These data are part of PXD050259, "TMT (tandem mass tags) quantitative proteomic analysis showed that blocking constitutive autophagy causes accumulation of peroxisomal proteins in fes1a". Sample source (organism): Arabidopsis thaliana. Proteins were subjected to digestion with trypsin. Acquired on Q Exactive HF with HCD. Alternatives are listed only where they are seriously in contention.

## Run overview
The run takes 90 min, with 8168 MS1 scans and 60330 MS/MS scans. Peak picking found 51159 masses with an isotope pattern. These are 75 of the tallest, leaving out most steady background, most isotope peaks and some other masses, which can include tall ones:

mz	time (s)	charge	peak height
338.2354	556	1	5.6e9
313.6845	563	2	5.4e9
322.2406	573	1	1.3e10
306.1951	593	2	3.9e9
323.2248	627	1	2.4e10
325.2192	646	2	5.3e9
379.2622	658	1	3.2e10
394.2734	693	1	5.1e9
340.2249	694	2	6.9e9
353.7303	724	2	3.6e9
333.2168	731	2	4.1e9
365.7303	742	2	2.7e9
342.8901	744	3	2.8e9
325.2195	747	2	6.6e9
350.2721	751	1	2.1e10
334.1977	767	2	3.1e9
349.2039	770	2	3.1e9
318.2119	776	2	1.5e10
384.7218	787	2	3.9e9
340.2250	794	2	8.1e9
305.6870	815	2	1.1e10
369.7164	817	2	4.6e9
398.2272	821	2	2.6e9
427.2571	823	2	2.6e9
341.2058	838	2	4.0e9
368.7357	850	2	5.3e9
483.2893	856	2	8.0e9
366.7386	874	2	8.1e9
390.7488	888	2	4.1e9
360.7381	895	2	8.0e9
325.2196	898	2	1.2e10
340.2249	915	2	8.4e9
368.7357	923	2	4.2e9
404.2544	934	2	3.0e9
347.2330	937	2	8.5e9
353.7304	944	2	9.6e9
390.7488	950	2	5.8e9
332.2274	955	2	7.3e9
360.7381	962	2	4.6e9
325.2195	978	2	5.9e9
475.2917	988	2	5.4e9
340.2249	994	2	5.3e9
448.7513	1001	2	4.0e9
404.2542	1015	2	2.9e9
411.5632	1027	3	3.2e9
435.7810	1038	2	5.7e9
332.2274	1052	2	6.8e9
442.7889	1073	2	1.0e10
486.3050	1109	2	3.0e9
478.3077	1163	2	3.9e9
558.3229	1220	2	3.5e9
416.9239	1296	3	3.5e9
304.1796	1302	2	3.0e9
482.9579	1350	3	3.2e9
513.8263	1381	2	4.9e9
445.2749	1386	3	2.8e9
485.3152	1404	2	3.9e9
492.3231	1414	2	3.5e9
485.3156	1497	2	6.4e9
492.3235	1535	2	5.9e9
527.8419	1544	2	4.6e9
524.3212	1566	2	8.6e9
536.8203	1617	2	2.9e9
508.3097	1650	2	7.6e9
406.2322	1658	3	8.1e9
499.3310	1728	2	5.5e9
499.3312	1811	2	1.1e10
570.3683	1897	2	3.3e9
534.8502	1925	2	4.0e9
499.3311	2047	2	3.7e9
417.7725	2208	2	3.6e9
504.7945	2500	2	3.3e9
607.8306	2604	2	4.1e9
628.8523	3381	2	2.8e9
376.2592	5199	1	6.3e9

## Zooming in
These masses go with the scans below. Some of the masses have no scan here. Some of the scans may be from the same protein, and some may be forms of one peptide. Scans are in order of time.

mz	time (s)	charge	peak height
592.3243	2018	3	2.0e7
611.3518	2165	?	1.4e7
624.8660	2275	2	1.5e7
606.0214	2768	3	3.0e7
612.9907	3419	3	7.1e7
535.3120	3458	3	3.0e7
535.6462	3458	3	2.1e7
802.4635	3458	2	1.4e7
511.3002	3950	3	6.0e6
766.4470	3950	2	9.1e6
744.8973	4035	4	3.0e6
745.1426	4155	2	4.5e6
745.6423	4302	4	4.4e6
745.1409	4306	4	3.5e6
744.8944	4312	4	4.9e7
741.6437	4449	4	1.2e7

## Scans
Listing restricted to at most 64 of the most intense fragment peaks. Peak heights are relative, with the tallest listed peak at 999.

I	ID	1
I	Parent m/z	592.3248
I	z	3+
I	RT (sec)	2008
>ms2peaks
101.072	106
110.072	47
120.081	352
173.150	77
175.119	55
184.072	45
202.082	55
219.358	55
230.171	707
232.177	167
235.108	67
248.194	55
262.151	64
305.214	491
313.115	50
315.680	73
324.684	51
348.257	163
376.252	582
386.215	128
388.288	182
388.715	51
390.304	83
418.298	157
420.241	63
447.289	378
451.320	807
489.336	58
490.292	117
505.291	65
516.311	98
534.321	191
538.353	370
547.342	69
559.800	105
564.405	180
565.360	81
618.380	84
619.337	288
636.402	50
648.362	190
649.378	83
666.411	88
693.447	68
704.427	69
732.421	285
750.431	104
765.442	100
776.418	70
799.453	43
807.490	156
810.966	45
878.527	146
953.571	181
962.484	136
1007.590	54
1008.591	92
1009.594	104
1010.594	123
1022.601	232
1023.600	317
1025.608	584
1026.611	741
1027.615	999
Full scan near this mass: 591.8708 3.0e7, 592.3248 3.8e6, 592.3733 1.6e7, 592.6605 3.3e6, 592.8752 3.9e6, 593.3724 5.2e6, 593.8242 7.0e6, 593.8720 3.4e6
Peak assignments: imm(Q) (101.072), imm(F) (120.081), cleaved tag (305.214), a1 (348.257), b1 (376.252), b2 (447.289), y1 (451.320), b3-18 (516.311), b3 (534.321), y2 (538.353), b4 (648.362), y3-17 (649.378), y3 (666.411), b5 (776.418), b7 (962.484)
Best candidate: (tmtpro)-AASNQADFQSK(tmtpro)
Probability: 99%
Source protein: Serpin-ZX (At1g47710, Q9S7T8)

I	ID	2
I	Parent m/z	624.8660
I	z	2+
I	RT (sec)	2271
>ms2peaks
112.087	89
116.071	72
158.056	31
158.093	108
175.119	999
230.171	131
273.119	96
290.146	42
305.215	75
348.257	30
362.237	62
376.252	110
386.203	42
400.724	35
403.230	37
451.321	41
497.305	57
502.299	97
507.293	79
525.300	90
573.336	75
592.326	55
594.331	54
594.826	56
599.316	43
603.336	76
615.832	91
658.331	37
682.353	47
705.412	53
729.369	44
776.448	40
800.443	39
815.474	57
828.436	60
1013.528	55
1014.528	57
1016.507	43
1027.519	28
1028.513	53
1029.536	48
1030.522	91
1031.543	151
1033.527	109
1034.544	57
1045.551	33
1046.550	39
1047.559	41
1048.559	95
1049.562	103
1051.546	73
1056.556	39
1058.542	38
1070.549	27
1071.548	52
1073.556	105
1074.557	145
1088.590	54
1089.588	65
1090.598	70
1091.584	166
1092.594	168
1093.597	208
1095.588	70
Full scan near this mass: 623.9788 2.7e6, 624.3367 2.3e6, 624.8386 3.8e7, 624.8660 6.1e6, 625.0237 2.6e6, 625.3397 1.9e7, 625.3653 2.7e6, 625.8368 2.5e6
Peak assignments: imm(R-17) (112.087), y1-17 (158.093), y1 (175.119), cleaved tag (305.215), b3 (592.326), b4 (705.412), b5 (776.448), y8 (815.474)
Best candidate: (tmtpro)-ESAIAQVAR
Probability: 85%
Source protein: BIIDXI-like protein At5g11420 (At5g11420, Q9LYE7)

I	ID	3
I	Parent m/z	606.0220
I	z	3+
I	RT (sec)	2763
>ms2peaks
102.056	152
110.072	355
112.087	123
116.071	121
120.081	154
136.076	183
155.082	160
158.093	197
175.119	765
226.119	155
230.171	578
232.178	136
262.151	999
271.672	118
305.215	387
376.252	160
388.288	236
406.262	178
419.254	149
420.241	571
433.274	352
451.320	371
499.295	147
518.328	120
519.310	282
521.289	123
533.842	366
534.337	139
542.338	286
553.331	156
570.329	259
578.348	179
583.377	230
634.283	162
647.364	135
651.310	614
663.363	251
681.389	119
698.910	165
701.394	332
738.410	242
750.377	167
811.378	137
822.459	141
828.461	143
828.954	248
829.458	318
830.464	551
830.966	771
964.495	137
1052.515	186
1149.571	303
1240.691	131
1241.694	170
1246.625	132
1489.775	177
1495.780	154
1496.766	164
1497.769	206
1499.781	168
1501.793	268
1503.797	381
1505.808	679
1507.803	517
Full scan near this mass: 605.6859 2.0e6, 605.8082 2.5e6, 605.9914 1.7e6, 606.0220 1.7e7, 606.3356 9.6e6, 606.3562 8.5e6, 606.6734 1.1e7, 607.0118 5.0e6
Peak assignments: imm(E) (102.056), imm(R-17) (112.087), imm(Y) (136.076), y1-17 (158.093), y1 (175.119), y2 (262.151), cleaved tag (305.215), b1 (420.241), b2 (521.289), b4^2 (533.842), b5^2 (583.377), y5-17 (634.283), y5 (651.310), y9^2 (698.910), y6 (750.377)
Best candidate: (tmtpro)-DTLK(tmtpro)VPYESR
Probability: 99%
Source protein: BIIDXI-like protein At5g11420 (At5g11420, Q9LYE7)
Looks chimeric with: (tmtpro)-AGHPPGAINVEMYR [z=3] - b2 (433.274), b3 (570.329), y6 (811.378), y9 (1052.515), y10 (1149.571), y11 (1246.625)

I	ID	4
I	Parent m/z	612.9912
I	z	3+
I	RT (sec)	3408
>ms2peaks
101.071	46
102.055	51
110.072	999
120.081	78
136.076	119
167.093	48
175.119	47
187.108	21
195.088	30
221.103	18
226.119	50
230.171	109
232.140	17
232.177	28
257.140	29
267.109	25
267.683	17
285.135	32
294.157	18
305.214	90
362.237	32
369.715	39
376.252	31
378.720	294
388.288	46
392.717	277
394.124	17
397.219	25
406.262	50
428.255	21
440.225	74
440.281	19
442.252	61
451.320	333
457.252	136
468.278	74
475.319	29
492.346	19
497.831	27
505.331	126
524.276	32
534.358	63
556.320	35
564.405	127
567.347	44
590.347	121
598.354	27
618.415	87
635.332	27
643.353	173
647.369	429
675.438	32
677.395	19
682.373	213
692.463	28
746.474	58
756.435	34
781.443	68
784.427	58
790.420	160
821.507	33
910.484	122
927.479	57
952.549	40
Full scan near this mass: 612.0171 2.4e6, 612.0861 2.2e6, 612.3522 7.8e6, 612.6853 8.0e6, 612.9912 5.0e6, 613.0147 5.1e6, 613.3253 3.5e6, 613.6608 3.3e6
Peak assignments: imm(Q) (101.071), imm(E) (102.055), imm(H) (110.072), imm(F) (120.081), imm(Y) (136.076), y1 (175.119), SV internal (187.108), PQ internal (226.119), y2 (232.140), HF-28 internal (257.140), EH internal (267.109), HF internal (285.135), cleaved tag (305.214), y4-17 (440.225), a1 (440.281), y4 (457.252), b1 (468.278), b6^2 (524.276), y5 (556.320), b2 (567.347), y6 (643.353), b3 (682.373), b4 (781.443), y7 (790.420), b5 (910.484), y8 (927.479)
Best candidate: (tmtpro)-YVDVEHFSVPQGR
Probability: 99%
Source protein: BIIDXI-like protein At5g11420 (At5g11420, Q9LYE7) (or a close relative)

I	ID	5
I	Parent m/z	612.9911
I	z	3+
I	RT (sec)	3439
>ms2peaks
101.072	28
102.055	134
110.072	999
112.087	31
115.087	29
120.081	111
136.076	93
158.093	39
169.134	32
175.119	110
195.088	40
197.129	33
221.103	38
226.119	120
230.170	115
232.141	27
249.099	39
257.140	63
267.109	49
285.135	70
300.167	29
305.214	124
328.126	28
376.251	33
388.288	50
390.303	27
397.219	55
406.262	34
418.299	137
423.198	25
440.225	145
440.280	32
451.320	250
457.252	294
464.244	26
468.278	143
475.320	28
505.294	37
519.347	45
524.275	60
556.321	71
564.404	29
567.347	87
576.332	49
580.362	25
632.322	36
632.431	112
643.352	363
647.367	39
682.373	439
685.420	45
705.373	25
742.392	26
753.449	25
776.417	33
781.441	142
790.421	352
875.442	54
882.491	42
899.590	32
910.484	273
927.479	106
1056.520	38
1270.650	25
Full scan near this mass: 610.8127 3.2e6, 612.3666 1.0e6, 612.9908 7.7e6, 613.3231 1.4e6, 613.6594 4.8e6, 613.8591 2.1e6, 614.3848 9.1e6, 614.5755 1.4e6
The same precursor as scan 4. The peaks in common include scan 4's b6^2, y1, y2, y4, y5, y6, y7 and y8.
Peak assignments: imm(Q) (101.072), imm(E) (102.055), imm(H) (110.072), imm(R-17) (112.087), imm(F) (120.081), imm(Y) (136.076), y1-17 (158.093), VP-28 internal (169.134), y1 (175.119), VP internal (197.129), PQ internal (226.119), y2 (232.141), EH-18 internal (249.099), HF-28 internal (257.140), EH internal (267.109), HF internal (285.135), cleaved tag (305.214), y4-17 (440.225), a1 (440.280), y4 (457.252), y8^2 (464.244), b1 (468.278), b6^2 (524.275), y5 (556.321), b2 (567.347), b8-18^2 (632.322), y6 (643.352), b3 (682.373), a4 (753.449), b4 (781.441), y7 (790.421), a5 (882.491), b5 (910.484), y8 (927.479), y9 (1056.520)
Best candidate: (tmtpro)-YVDVEHFSVPQGR
Probability: 99%
Source protein: BIIDXI-like protein At5g11420 (At5g11420, Q9LYE7) (or a close relative)

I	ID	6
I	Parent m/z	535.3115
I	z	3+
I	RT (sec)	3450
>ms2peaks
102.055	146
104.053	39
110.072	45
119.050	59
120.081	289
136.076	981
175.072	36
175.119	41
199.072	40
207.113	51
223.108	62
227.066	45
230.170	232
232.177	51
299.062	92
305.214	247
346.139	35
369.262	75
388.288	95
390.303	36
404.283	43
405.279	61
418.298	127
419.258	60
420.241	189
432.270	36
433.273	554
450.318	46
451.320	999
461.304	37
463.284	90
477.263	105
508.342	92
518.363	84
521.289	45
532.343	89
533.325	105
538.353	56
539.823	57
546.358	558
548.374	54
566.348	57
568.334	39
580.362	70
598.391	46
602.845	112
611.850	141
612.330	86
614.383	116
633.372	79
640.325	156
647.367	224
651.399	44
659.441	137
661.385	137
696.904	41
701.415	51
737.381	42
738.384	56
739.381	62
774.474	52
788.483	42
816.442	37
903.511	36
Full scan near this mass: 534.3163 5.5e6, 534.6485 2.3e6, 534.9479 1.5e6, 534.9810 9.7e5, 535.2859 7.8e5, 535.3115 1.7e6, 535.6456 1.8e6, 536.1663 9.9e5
Peak assignments: imm(E) (102.055), imm(Y) (136.076), cleaved tag (305.214), a1 (405.279), b1 (433.273), y1 (451.320), a2 (518.363), b2 (546.358), y2 (614.383), b3 (659.441), y3 (701.415), b4 (788.483), y4 (816.442), b5 (903.511)
Best candidate: (tmtpro)-QLLEDSYK(tmtpro)
Probability: 99%
Source protein: Serpin-ZX (At1g47710, Q9S7T8)

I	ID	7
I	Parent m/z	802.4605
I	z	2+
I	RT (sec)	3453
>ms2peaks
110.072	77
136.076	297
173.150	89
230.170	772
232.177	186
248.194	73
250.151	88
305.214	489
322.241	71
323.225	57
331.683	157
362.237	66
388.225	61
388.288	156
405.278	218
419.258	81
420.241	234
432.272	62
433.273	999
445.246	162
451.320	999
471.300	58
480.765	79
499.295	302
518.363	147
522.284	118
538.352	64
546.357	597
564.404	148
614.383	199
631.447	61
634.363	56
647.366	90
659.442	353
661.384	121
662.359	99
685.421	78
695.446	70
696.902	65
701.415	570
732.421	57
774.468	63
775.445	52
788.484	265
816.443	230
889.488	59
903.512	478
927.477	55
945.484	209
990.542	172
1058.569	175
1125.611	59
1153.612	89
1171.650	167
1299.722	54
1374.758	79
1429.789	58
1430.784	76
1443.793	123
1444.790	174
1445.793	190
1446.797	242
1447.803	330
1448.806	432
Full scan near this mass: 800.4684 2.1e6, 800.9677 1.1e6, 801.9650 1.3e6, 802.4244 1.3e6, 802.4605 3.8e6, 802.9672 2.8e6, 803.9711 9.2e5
Same neutral mass as scan 6, in a different charge state and at about the same time. The peaks in common include scan 6's b2, b3, b4, b5, y1, y2, y3 and y4.
Peak assignments: imm(Y) (136.076), cleaved tag (305.214), a1 (405.278), b1 (433.273), y1 (451.320), a2 (518.363), b2 (546.357), y2 (614.383), a3 (631.447), b3 (659.442), y3 (701.415), b4 (788.484), y4 (816.443), b5 (903.512), y5-18 (927.477), y5 (945.484), b6 (990.542), y6 (1058.569), a7 (1125.611), b7 (1153.612), y7 (1171.650)
Best candidate: (tmtpro)-QLLEDSYK(tmtpro)
Probability: 99%
Source protein: Serpin-ZX (At1g47710, Q9S7T8)

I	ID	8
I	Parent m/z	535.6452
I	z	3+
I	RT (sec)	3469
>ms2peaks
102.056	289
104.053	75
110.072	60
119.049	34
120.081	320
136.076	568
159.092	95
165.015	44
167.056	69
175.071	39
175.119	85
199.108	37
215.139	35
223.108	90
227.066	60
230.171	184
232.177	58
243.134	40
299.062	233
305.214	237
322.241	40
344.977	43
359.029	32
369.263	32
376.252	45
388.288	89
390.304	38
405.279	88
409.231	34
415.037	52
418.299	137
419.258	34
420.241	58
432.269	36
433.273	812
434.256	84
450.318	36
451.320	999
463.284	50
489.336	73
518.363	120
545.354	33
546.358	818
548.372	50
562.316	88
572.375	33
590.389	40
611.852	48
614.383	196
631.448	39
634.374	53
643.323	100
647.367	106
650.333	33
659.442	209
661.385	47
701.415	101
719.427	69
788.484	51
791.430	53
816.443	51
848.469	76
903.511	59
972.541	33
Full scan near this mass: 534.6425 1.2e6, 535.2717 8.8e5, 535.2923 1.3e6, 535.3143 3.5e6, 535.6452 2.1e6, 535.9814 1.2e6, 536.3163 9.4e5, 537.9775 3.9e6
Peak assignments: imm(E) (102.056), imm(Y) (136.076), LE-28 internal (215.139), LE internal (243.134), cleaved tag (305.214), a1 (405.279), b1 (433.273), y1 (451.320), a2 (518.363), b2 (546.358), y2 (614.383), a3 (631.448), b3 (659.442), y3 (701.415), b4 (788.484), y4 (816.443), b5 (903.511), b6-18 (972.541)
Best candidate: (tmtpro)-QLLEDSYK(tmtpro) isolated at M+1
Probability: 99%
Source protein: Serpin-ZX (At1g47710, Q9S7T8)

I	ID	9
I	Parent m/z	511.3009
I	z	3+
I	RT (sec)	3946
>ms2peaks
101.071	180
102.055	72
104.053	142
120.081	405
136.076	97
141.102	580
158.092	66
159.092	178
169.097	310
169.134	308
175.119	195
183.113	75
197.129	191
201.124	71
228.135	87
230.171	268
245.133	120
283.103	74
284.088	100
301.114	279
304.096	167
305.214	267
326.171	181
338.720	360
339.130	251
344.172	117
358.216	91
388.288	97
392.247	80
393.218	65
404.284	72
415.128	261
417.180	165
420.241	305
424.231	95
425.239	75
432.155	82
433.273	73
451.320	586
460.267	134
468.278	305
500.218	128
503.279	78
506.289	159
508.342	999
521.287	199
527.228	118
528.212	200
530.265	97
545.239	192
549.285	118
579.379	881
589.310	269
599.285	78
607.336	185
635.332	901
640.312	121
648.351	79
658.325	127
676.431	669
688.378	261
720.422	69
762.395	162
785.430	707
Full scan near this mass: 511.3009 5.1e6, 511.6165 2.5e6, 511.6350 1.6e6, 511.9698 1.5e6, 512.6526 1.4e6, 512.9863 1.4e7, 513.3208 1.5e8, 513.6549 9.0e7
Peak assignments: a1 (101.071), imm(M) (104.053), a2 (158.092), b3-18 (283.103), b3-17 (284.088), b3 (301.114), GDM internal (304.096), cleaved tag (305.214), y4^2 (338.720), MLL internal (358.216), b4-17 (415.128), GDML internal (417.180), b4 (432.155), y1 (451.320), y2 (508.342), b5-18 (527.228), b5-17 (528.212), b5 (545.239), y3 (579.379), b6-18 (640.312), b6 (658.325), y4 (676.431)
Best candidate: QGDMLLVVPAGK(tmtpro)
Probability: 99%
Source protein: BIIDXI-like protein At5g11420 (At5g11420, Q9LYE7) (or a close relative)

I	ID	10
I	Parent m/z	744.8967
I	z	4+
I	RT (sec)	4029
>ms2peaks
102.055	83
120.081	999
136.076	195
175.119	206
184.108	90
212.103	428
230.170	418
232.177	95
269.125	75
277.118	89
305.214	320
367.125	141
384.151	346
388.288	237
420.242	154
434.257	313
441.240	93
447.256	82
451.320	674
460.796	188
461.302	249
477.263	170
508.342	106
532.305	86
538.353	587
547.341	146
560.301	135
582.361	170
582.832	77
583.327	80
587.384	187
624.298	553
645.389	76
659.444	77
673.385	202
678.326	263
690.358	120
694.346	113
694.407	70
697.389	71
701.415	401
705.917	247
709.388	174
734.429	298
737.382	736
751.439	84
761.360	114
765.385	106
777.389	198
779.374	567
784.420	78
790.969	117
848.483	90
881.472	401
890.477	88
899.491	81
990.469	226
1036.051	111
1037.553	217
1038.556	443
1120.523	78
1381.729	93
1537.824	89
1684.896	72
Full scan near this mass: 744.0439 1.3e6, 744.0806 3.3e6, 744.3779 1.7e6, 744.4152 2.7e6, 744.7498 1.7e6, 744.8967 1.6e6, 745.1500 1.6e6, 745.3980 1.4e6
Peak assignments: imm(E) (102.055), imm(F) (120.081), PNG internal (269.125), cleaved tag (305.214), PNGD internal (384.151), b1 (420.242), y5^2 (441.240), y1 (451.320), b2 (477.263), b3-64 (560.301), y2 (582.361), GPK(tmtpro) internal (587.384), b3 (624.298), b4-64 (673.385), y3 (697.389), y7^2 (705.917), a4 (709.388), y8^2 (734.429), b4 (737.382), y4 (784.420), y9^2 (790.969), y5 (881.472), b8 (1120.523)
Best candidate: (tmtpro)-DGM(ox)LPNGDFELGPK(tmtpro)PSDMK(tmtpro)
Probability: 99%
Source protein: BIIDXI-like protein At5g11420 (At5g11420, Q9LYE7) (or a close relative)

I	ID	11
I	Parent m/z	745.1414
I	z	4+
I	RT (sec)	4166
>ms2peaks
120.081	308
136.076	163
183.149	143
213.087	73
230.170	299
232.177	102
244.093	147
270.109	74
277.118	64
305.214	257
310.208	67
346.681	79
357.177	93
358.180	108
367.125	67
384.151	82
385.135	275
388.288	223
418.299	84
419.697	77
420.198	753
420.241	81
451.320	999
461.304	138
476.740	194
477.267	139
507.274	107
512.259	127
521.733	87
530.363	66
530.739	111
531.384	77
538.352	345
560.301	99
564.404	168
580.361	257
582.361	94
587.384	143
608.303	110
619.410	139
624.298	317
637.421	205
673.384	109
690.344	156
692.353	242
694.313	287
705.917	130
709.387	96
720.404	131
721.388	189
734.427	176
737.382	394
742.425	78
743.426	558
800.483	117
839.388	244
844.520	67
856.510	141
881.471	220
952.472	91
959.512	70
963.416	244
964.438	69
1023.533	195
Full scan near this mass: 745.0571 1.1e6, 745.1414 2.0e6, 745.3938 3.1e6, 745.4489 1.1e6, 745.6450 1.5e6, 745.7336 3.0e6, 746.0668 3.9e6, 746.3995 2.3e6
Against scan 10, this peptide measures about 0.98 Da heavier. Recurring here: scan 10's b2, b3, b4, y1, y2, y5, y7^2 and y8^2.
Peak assignments: imm(F) (120.081), PN(deam)G internal (270.109), cleaved tag (305.214), M(ox)LP internal (358.180), PN(deam)GD internal (385.135), b1 (420.241), y1 (451.320), b2 (477.267), b3-64 (560.301), y2 (582.361), GPK(tmtpro) internal (587.384), b3 (624.298), b4-64 (673.384), y7^2 (705.917), a4 (709.387), y8^2 (734.427), b4 (737.382), y5 (881.471)
Best candidate: (tmtpro)-DGM(ox)LPN(deam)GDFELGPK(tmtpro)PSDMK(tmtpro)
Probability: 85%
Source protein: BIIDXI-like protein At5g11420 (At5g11420, Q9LYE7) (or a close relative)

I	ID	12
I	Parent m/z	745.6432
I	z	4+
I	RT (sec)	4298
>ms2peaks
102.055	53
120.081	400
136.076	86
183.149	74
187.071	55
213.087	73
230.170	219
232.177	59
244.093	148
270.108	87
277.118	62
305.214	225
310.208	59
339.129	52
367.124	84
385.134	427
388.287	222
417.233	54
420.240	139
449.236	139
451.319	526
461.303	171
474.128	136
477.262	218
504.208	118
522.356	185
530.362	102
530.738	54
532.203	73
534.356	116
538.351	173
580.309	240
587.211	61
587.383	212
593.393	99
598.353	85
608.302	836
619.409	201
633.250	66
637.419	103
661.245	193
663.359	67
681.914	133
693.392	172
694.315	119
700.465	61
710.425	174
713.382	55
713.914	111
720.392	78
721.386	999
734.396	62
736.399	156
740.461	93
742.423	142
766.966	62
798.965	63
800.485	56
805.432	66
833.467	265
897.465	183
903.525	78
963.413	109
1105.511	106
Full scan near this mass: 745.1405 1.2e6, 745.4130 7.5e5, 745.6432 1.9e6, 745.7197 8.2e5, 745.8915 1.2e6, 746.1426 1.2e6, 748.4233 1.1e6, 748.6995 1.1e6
Peak assignments: imm(E) (102.055), imm(F) (120.081), PN(deam) internal (213.087), PN(deam)G internal (270.108), FE internal (277.118), cleaved tag (305.214), PN(deam)GD internal (385.134), b1 (420.240), y5^2 (449.236), y1 (451.319), b2 (477.262), PK(tmtpro) internal (530.362), PN(deam)GDF internal (532.203), y2-64 (534.356), a3 (580.309), GPK(tmtpro) internal (587.383), y2 (598.353), b3 (608.302), PN(deam)GDFE internal (661.245), y12^3 (663.359), y7-64^2 (681.914), a4 (693.392), LGPK(tmtpro) internal (700.465), y8-64^2 (710.425), y3 (713.382), y7^2 (713.914), b4 (721.386), y8^2 (742.423), y9-64^2 (766.966), y9^2 (798.965), y5-64 (833.467), y5 (897.465), b8 (1105.511)
Best candidate: (tmtpro)-DGMLPN(deam)GDFELGPK(tmtpro)PSDM(ox)K(tmtpro) isolated at M+2
Probability: 90%
Source protein: BIIDXI-like protein At5g11420 (At5g11420, Q9LYE7) (or a close relative)

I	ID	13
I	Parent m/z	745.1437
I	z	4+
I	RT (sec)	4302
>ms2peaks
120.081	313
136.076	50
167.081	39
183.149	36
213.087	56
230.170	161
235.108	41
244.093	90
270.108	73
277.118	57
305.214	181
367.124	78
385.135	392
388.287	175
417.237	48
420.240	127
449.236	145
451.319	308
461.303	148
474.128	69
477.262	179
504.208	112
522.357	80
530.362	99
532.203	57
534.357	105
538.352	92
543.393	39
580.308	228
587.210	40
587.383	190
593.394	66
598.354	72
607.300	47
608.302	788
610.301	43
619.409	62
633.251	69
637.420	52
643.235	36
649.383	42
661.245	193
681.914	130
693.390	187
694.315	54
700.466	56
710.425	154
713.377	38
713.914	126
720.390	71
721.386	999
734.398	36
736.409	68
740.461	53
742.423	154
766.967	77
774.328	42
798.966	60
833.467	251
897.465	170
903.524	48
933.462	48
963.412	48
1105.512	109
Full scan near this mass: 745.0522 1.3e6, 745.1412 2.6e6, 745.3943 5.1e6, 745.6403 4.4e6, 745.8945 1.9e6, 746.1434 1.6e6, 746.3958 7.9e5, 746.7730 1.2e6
Same precursor as scan 11, but 2 min later. A modification may sit on another residue here, which would move the fragments between the two sites. Shared peaks include that scan's b1, b2 and y1.
Peak assignments: imm(F) (120.081), PN(deam) internal (213.087), PN(deam)G internal (270.108), FE internal (277.118), cleaved tag (305.214), PN(deam)GD internal (385.135), y5-64^2 (417.237), b1 (420.240), y5^2 (449.236), y1 (451.319), b2 (477.262), PK(tmtpro) internal (530.362), PN(deam)GDF internal (532.203), y2-64 (534.357), a3 (580.308), GPK(tmtpro) internal (587.383), y2 (598.354), b3 (608.302), y3-64 (649.383), PN(deam)GDFE internal (661.245), y7-64^2 (681.914), a4 (693.390), LGPK(tmtpro) internal (700.466), y8-64^2 (710.425), y3 (713.377), y7^2 (713.914), b4 (721.386), y8^2 (742.423), y9-64^2 (766.967), y9^2 (798.966), y5-64 (833.467), y5 (897.465), b6 (933.462), b8 (1105.512)
Best candidate: (tmtpro)-DGMLPN(deam)GDFELGPK(tmtpro)PSDM(ox)K(tmtpro)
Probability: 95%
Source protein: BIIDXI-like protein At5g11420 (At5g11420, Q9LYE7) (or a close relative)

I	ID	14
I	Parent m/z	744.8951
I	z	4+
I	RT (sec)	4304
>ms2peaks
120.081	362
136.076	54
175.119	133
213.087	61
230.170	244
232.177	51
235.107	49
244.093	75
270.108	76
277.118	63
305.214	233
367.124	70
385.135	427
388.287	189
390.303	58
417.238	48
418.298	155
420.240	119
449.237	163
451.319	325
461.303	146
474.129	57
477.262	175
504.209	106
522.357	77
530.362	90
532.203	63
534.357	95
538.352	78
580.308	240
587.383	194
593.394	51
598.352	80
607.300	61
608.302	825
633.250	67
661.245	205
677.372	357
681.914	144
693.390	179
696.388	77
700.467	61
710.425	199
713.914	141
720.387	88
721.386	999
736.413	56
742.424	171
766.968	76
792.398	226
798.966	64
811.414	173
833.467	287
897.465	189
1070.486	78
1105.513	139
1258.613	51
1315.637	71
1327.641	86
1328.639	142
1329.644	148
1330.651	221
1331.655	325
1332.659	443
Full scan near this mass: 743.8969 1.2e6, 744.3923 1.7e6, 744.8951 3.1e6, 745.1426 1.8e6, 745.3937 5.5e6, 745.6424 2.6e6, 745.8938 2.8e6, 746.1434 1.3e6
Same precursor as scan 10, but 5 min later. A modification may sit on another residue here, which would move the fragments between the two sites. Shared peaks include that scan's b1, b2 and y1.
Peak assignments: imm(F) (120.081), cleaved tag (305.214), y5-64^2 (417.238), b1 (420.240), y5^2 (449.237), y1 (451.319), b2 (477.262), y2-64 (534.357), a3 (580.308), GPK(tmtpro) internal (587.383), y2 (598.352), b3 (608.302), y7-64^2 (681.914), a4 (693.390), LGPK(tmtpro) internal (700.467), y8-64^2 (710.425), y7^2 (713.914), y14^3 (720.387), b4 (721.386), y4-64 (736.413), y8^2 (742.424), y9-64^2 (766.968), y9^2 (798.966), y5-64 (833.467), y5 (897.465)
Best candidate: (tmtpro)-DGMLPNGDFELGPK(tmtpro)PSDM(ox)K(tmtpro)
Probability: 99%
Source protein: BIIDXI-like protein At5g11420 (At5g11420, Q9LYE7) (or a close relative)
Looks chimeric with: (tmtpro)-LYDDLNAGFR [z=2] - y1 (175.119), y6 (677.372), b3 (696.388), y7 (792.398), b4 (811.414), y9 (1070.486)

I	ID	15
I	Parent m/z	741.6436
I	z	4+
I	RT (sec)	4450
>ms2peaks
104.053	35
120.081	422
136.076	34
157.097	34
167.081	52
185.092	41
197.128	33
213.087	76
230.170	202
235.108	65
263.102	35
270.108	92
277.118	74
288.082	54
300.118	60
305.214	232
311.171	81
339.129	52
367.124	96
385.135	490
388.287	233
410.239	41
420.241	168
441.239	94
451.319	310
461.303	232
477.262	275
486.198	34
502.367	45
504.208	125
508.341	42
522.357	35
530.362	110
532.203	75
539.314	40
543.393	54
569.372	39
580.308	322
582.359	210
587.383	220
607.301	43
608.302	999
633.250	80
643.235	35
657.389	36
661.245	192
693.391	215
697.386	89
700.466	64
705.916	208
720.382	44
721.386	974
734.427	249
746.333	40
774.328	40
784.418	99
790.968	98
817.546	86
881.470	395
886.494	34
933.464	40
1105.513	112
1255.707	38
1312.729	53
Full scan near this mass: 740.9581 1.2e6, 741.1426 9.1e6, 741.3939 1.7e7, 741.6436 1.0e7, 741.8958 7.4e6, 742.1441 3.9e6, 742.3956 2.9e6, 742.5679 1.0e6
Peak assignments: imm(M) (104.053), imm(F) (120.081), PS-28 internal (157.097), PS-18 internal (167.081), PS internal (185.092), PN(deam) internal (213.087), DF-28 internal (235.108), DF internal (263.102), PN(deam)G internal (270.108), FE internal (277.118), N(deam)GD internal (288.082), PSD internal (300.118), cleaved tag (305.214), PN(deam)GD internal (385.135), b1 (420.241), y5^2 (441.239), y1 (451.319), b2 (477.262), PK(tmtpro)-28 internal (502.367), PK(tmtpro) internal (530.362), PN(deam)GDF internal (532.203), a3 (580.308), y2 (582.359), GPK(tmtpro) internal (587.383), b3 (608.302), y6^2 (657.389), PN(deam)GDFE internal (661.245), a4 (693.391), y3 (697.386), LGPK(tmtpro) internal (700.466), y7^2 (705.916), b4 (721.386), y8^2 (734.427), y4 (784.418), y9^2 (790.968), y5 (881.470), b6 (933.464), b8 (1105.513)
Best candidate: (tmtpro)-DGMLPN(deam)GDFELGPK(tmtpro)PSDMK(tmtpro) isolated at M+2
Probability: 90%
Source protein: BIIDXI-like protein At5g11420 (At5g11420, Q9LYE7) (or a close relative)

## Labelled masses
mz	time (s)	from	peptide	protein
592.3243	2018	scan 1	(tmtpro)-AASNQADFQSK(tmtpro)	At1g47710
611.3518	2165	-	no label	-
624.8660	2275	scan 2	(tmtpro)-ESAIAQVAR	At5g11420
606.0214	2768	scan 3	(tmtpro)-DTLK(tmtpro)VPYESR	At5g11420
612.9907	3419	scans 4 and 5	(tmtpro)-YVDVEHFSVPQGR	At5g11420 (or a close relative)
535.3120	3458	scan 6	(tmtpro)-QLLEDSYK(tmtpro)	At1g47710
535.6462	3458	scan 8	(tmtpro)-QLLEDSYK(tmtpro) isolated at M+1	At1g47710
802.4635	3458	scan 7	(tmtpro)-QLLEDSYK(tmtpro)	At1g47710
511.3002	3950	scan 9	QGDMLLVVPAGK(tmtpro)	At5g11420 (or a close relative)
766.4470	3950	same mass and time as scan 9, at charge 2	QGDMLLVVPAGK(tmtpro)	At5g11420 (or a close relative)
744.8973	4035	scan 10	(tmtpro)-DGM(ox)LPNGDFELGPK(tmtpro)PSDMK(tmtpro)	At5g11420 (or a close relative)
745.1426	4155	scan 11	(tmtpro)-DGM(ox)LPN(deam)GDFELGPK(tmtpro)PSDMK(tmtpro)	At5g11420 (or a close relative)
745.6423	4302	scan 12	(tmtpro)-DGMLPN(deam)GDFELGPK(tmtpro)PSDM(ox)K(tmtpro) isolated at M+2	At5g11420 (or a close relative)
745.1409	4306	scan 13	(tmtpro)-DGMLPN(deam)GDFELGPK(tmtpro)PSDM(ox)K(tmtpro)	At5g11420 (or a close relative)
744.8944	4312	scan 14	(tmtpro)-DGMLPNGDFELGPK(tmtpro)PSDM(ox)K(tmtpro)	At5g11420 (or a close relative)
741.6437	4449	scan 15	(tmtpro)-DGMLPN(deam)GDFELGPK(tmtpro)PSDMK(tmtpro) isolated at M+2	At5g11420 (or a close relative)

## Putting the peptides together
- Scans 1, 6, 7 and 8: 2 peptides of Serpin-ZX (At1g47710, Q9S7T8). These scans cover residues 112-130 of its 391 residues.
- Scans 2, 3, 4, 5, 9, 10, 11, 12, 13, 14 and 15: 5 peptides of BIIDXI-like protein At5g11420 (At5g11420, Q9LYE7). These scans cover residues 25-43, 71-82, 240-252, 262-270 and 303-312 of its 366 residues. 3 of the peptides could also come from a close relative.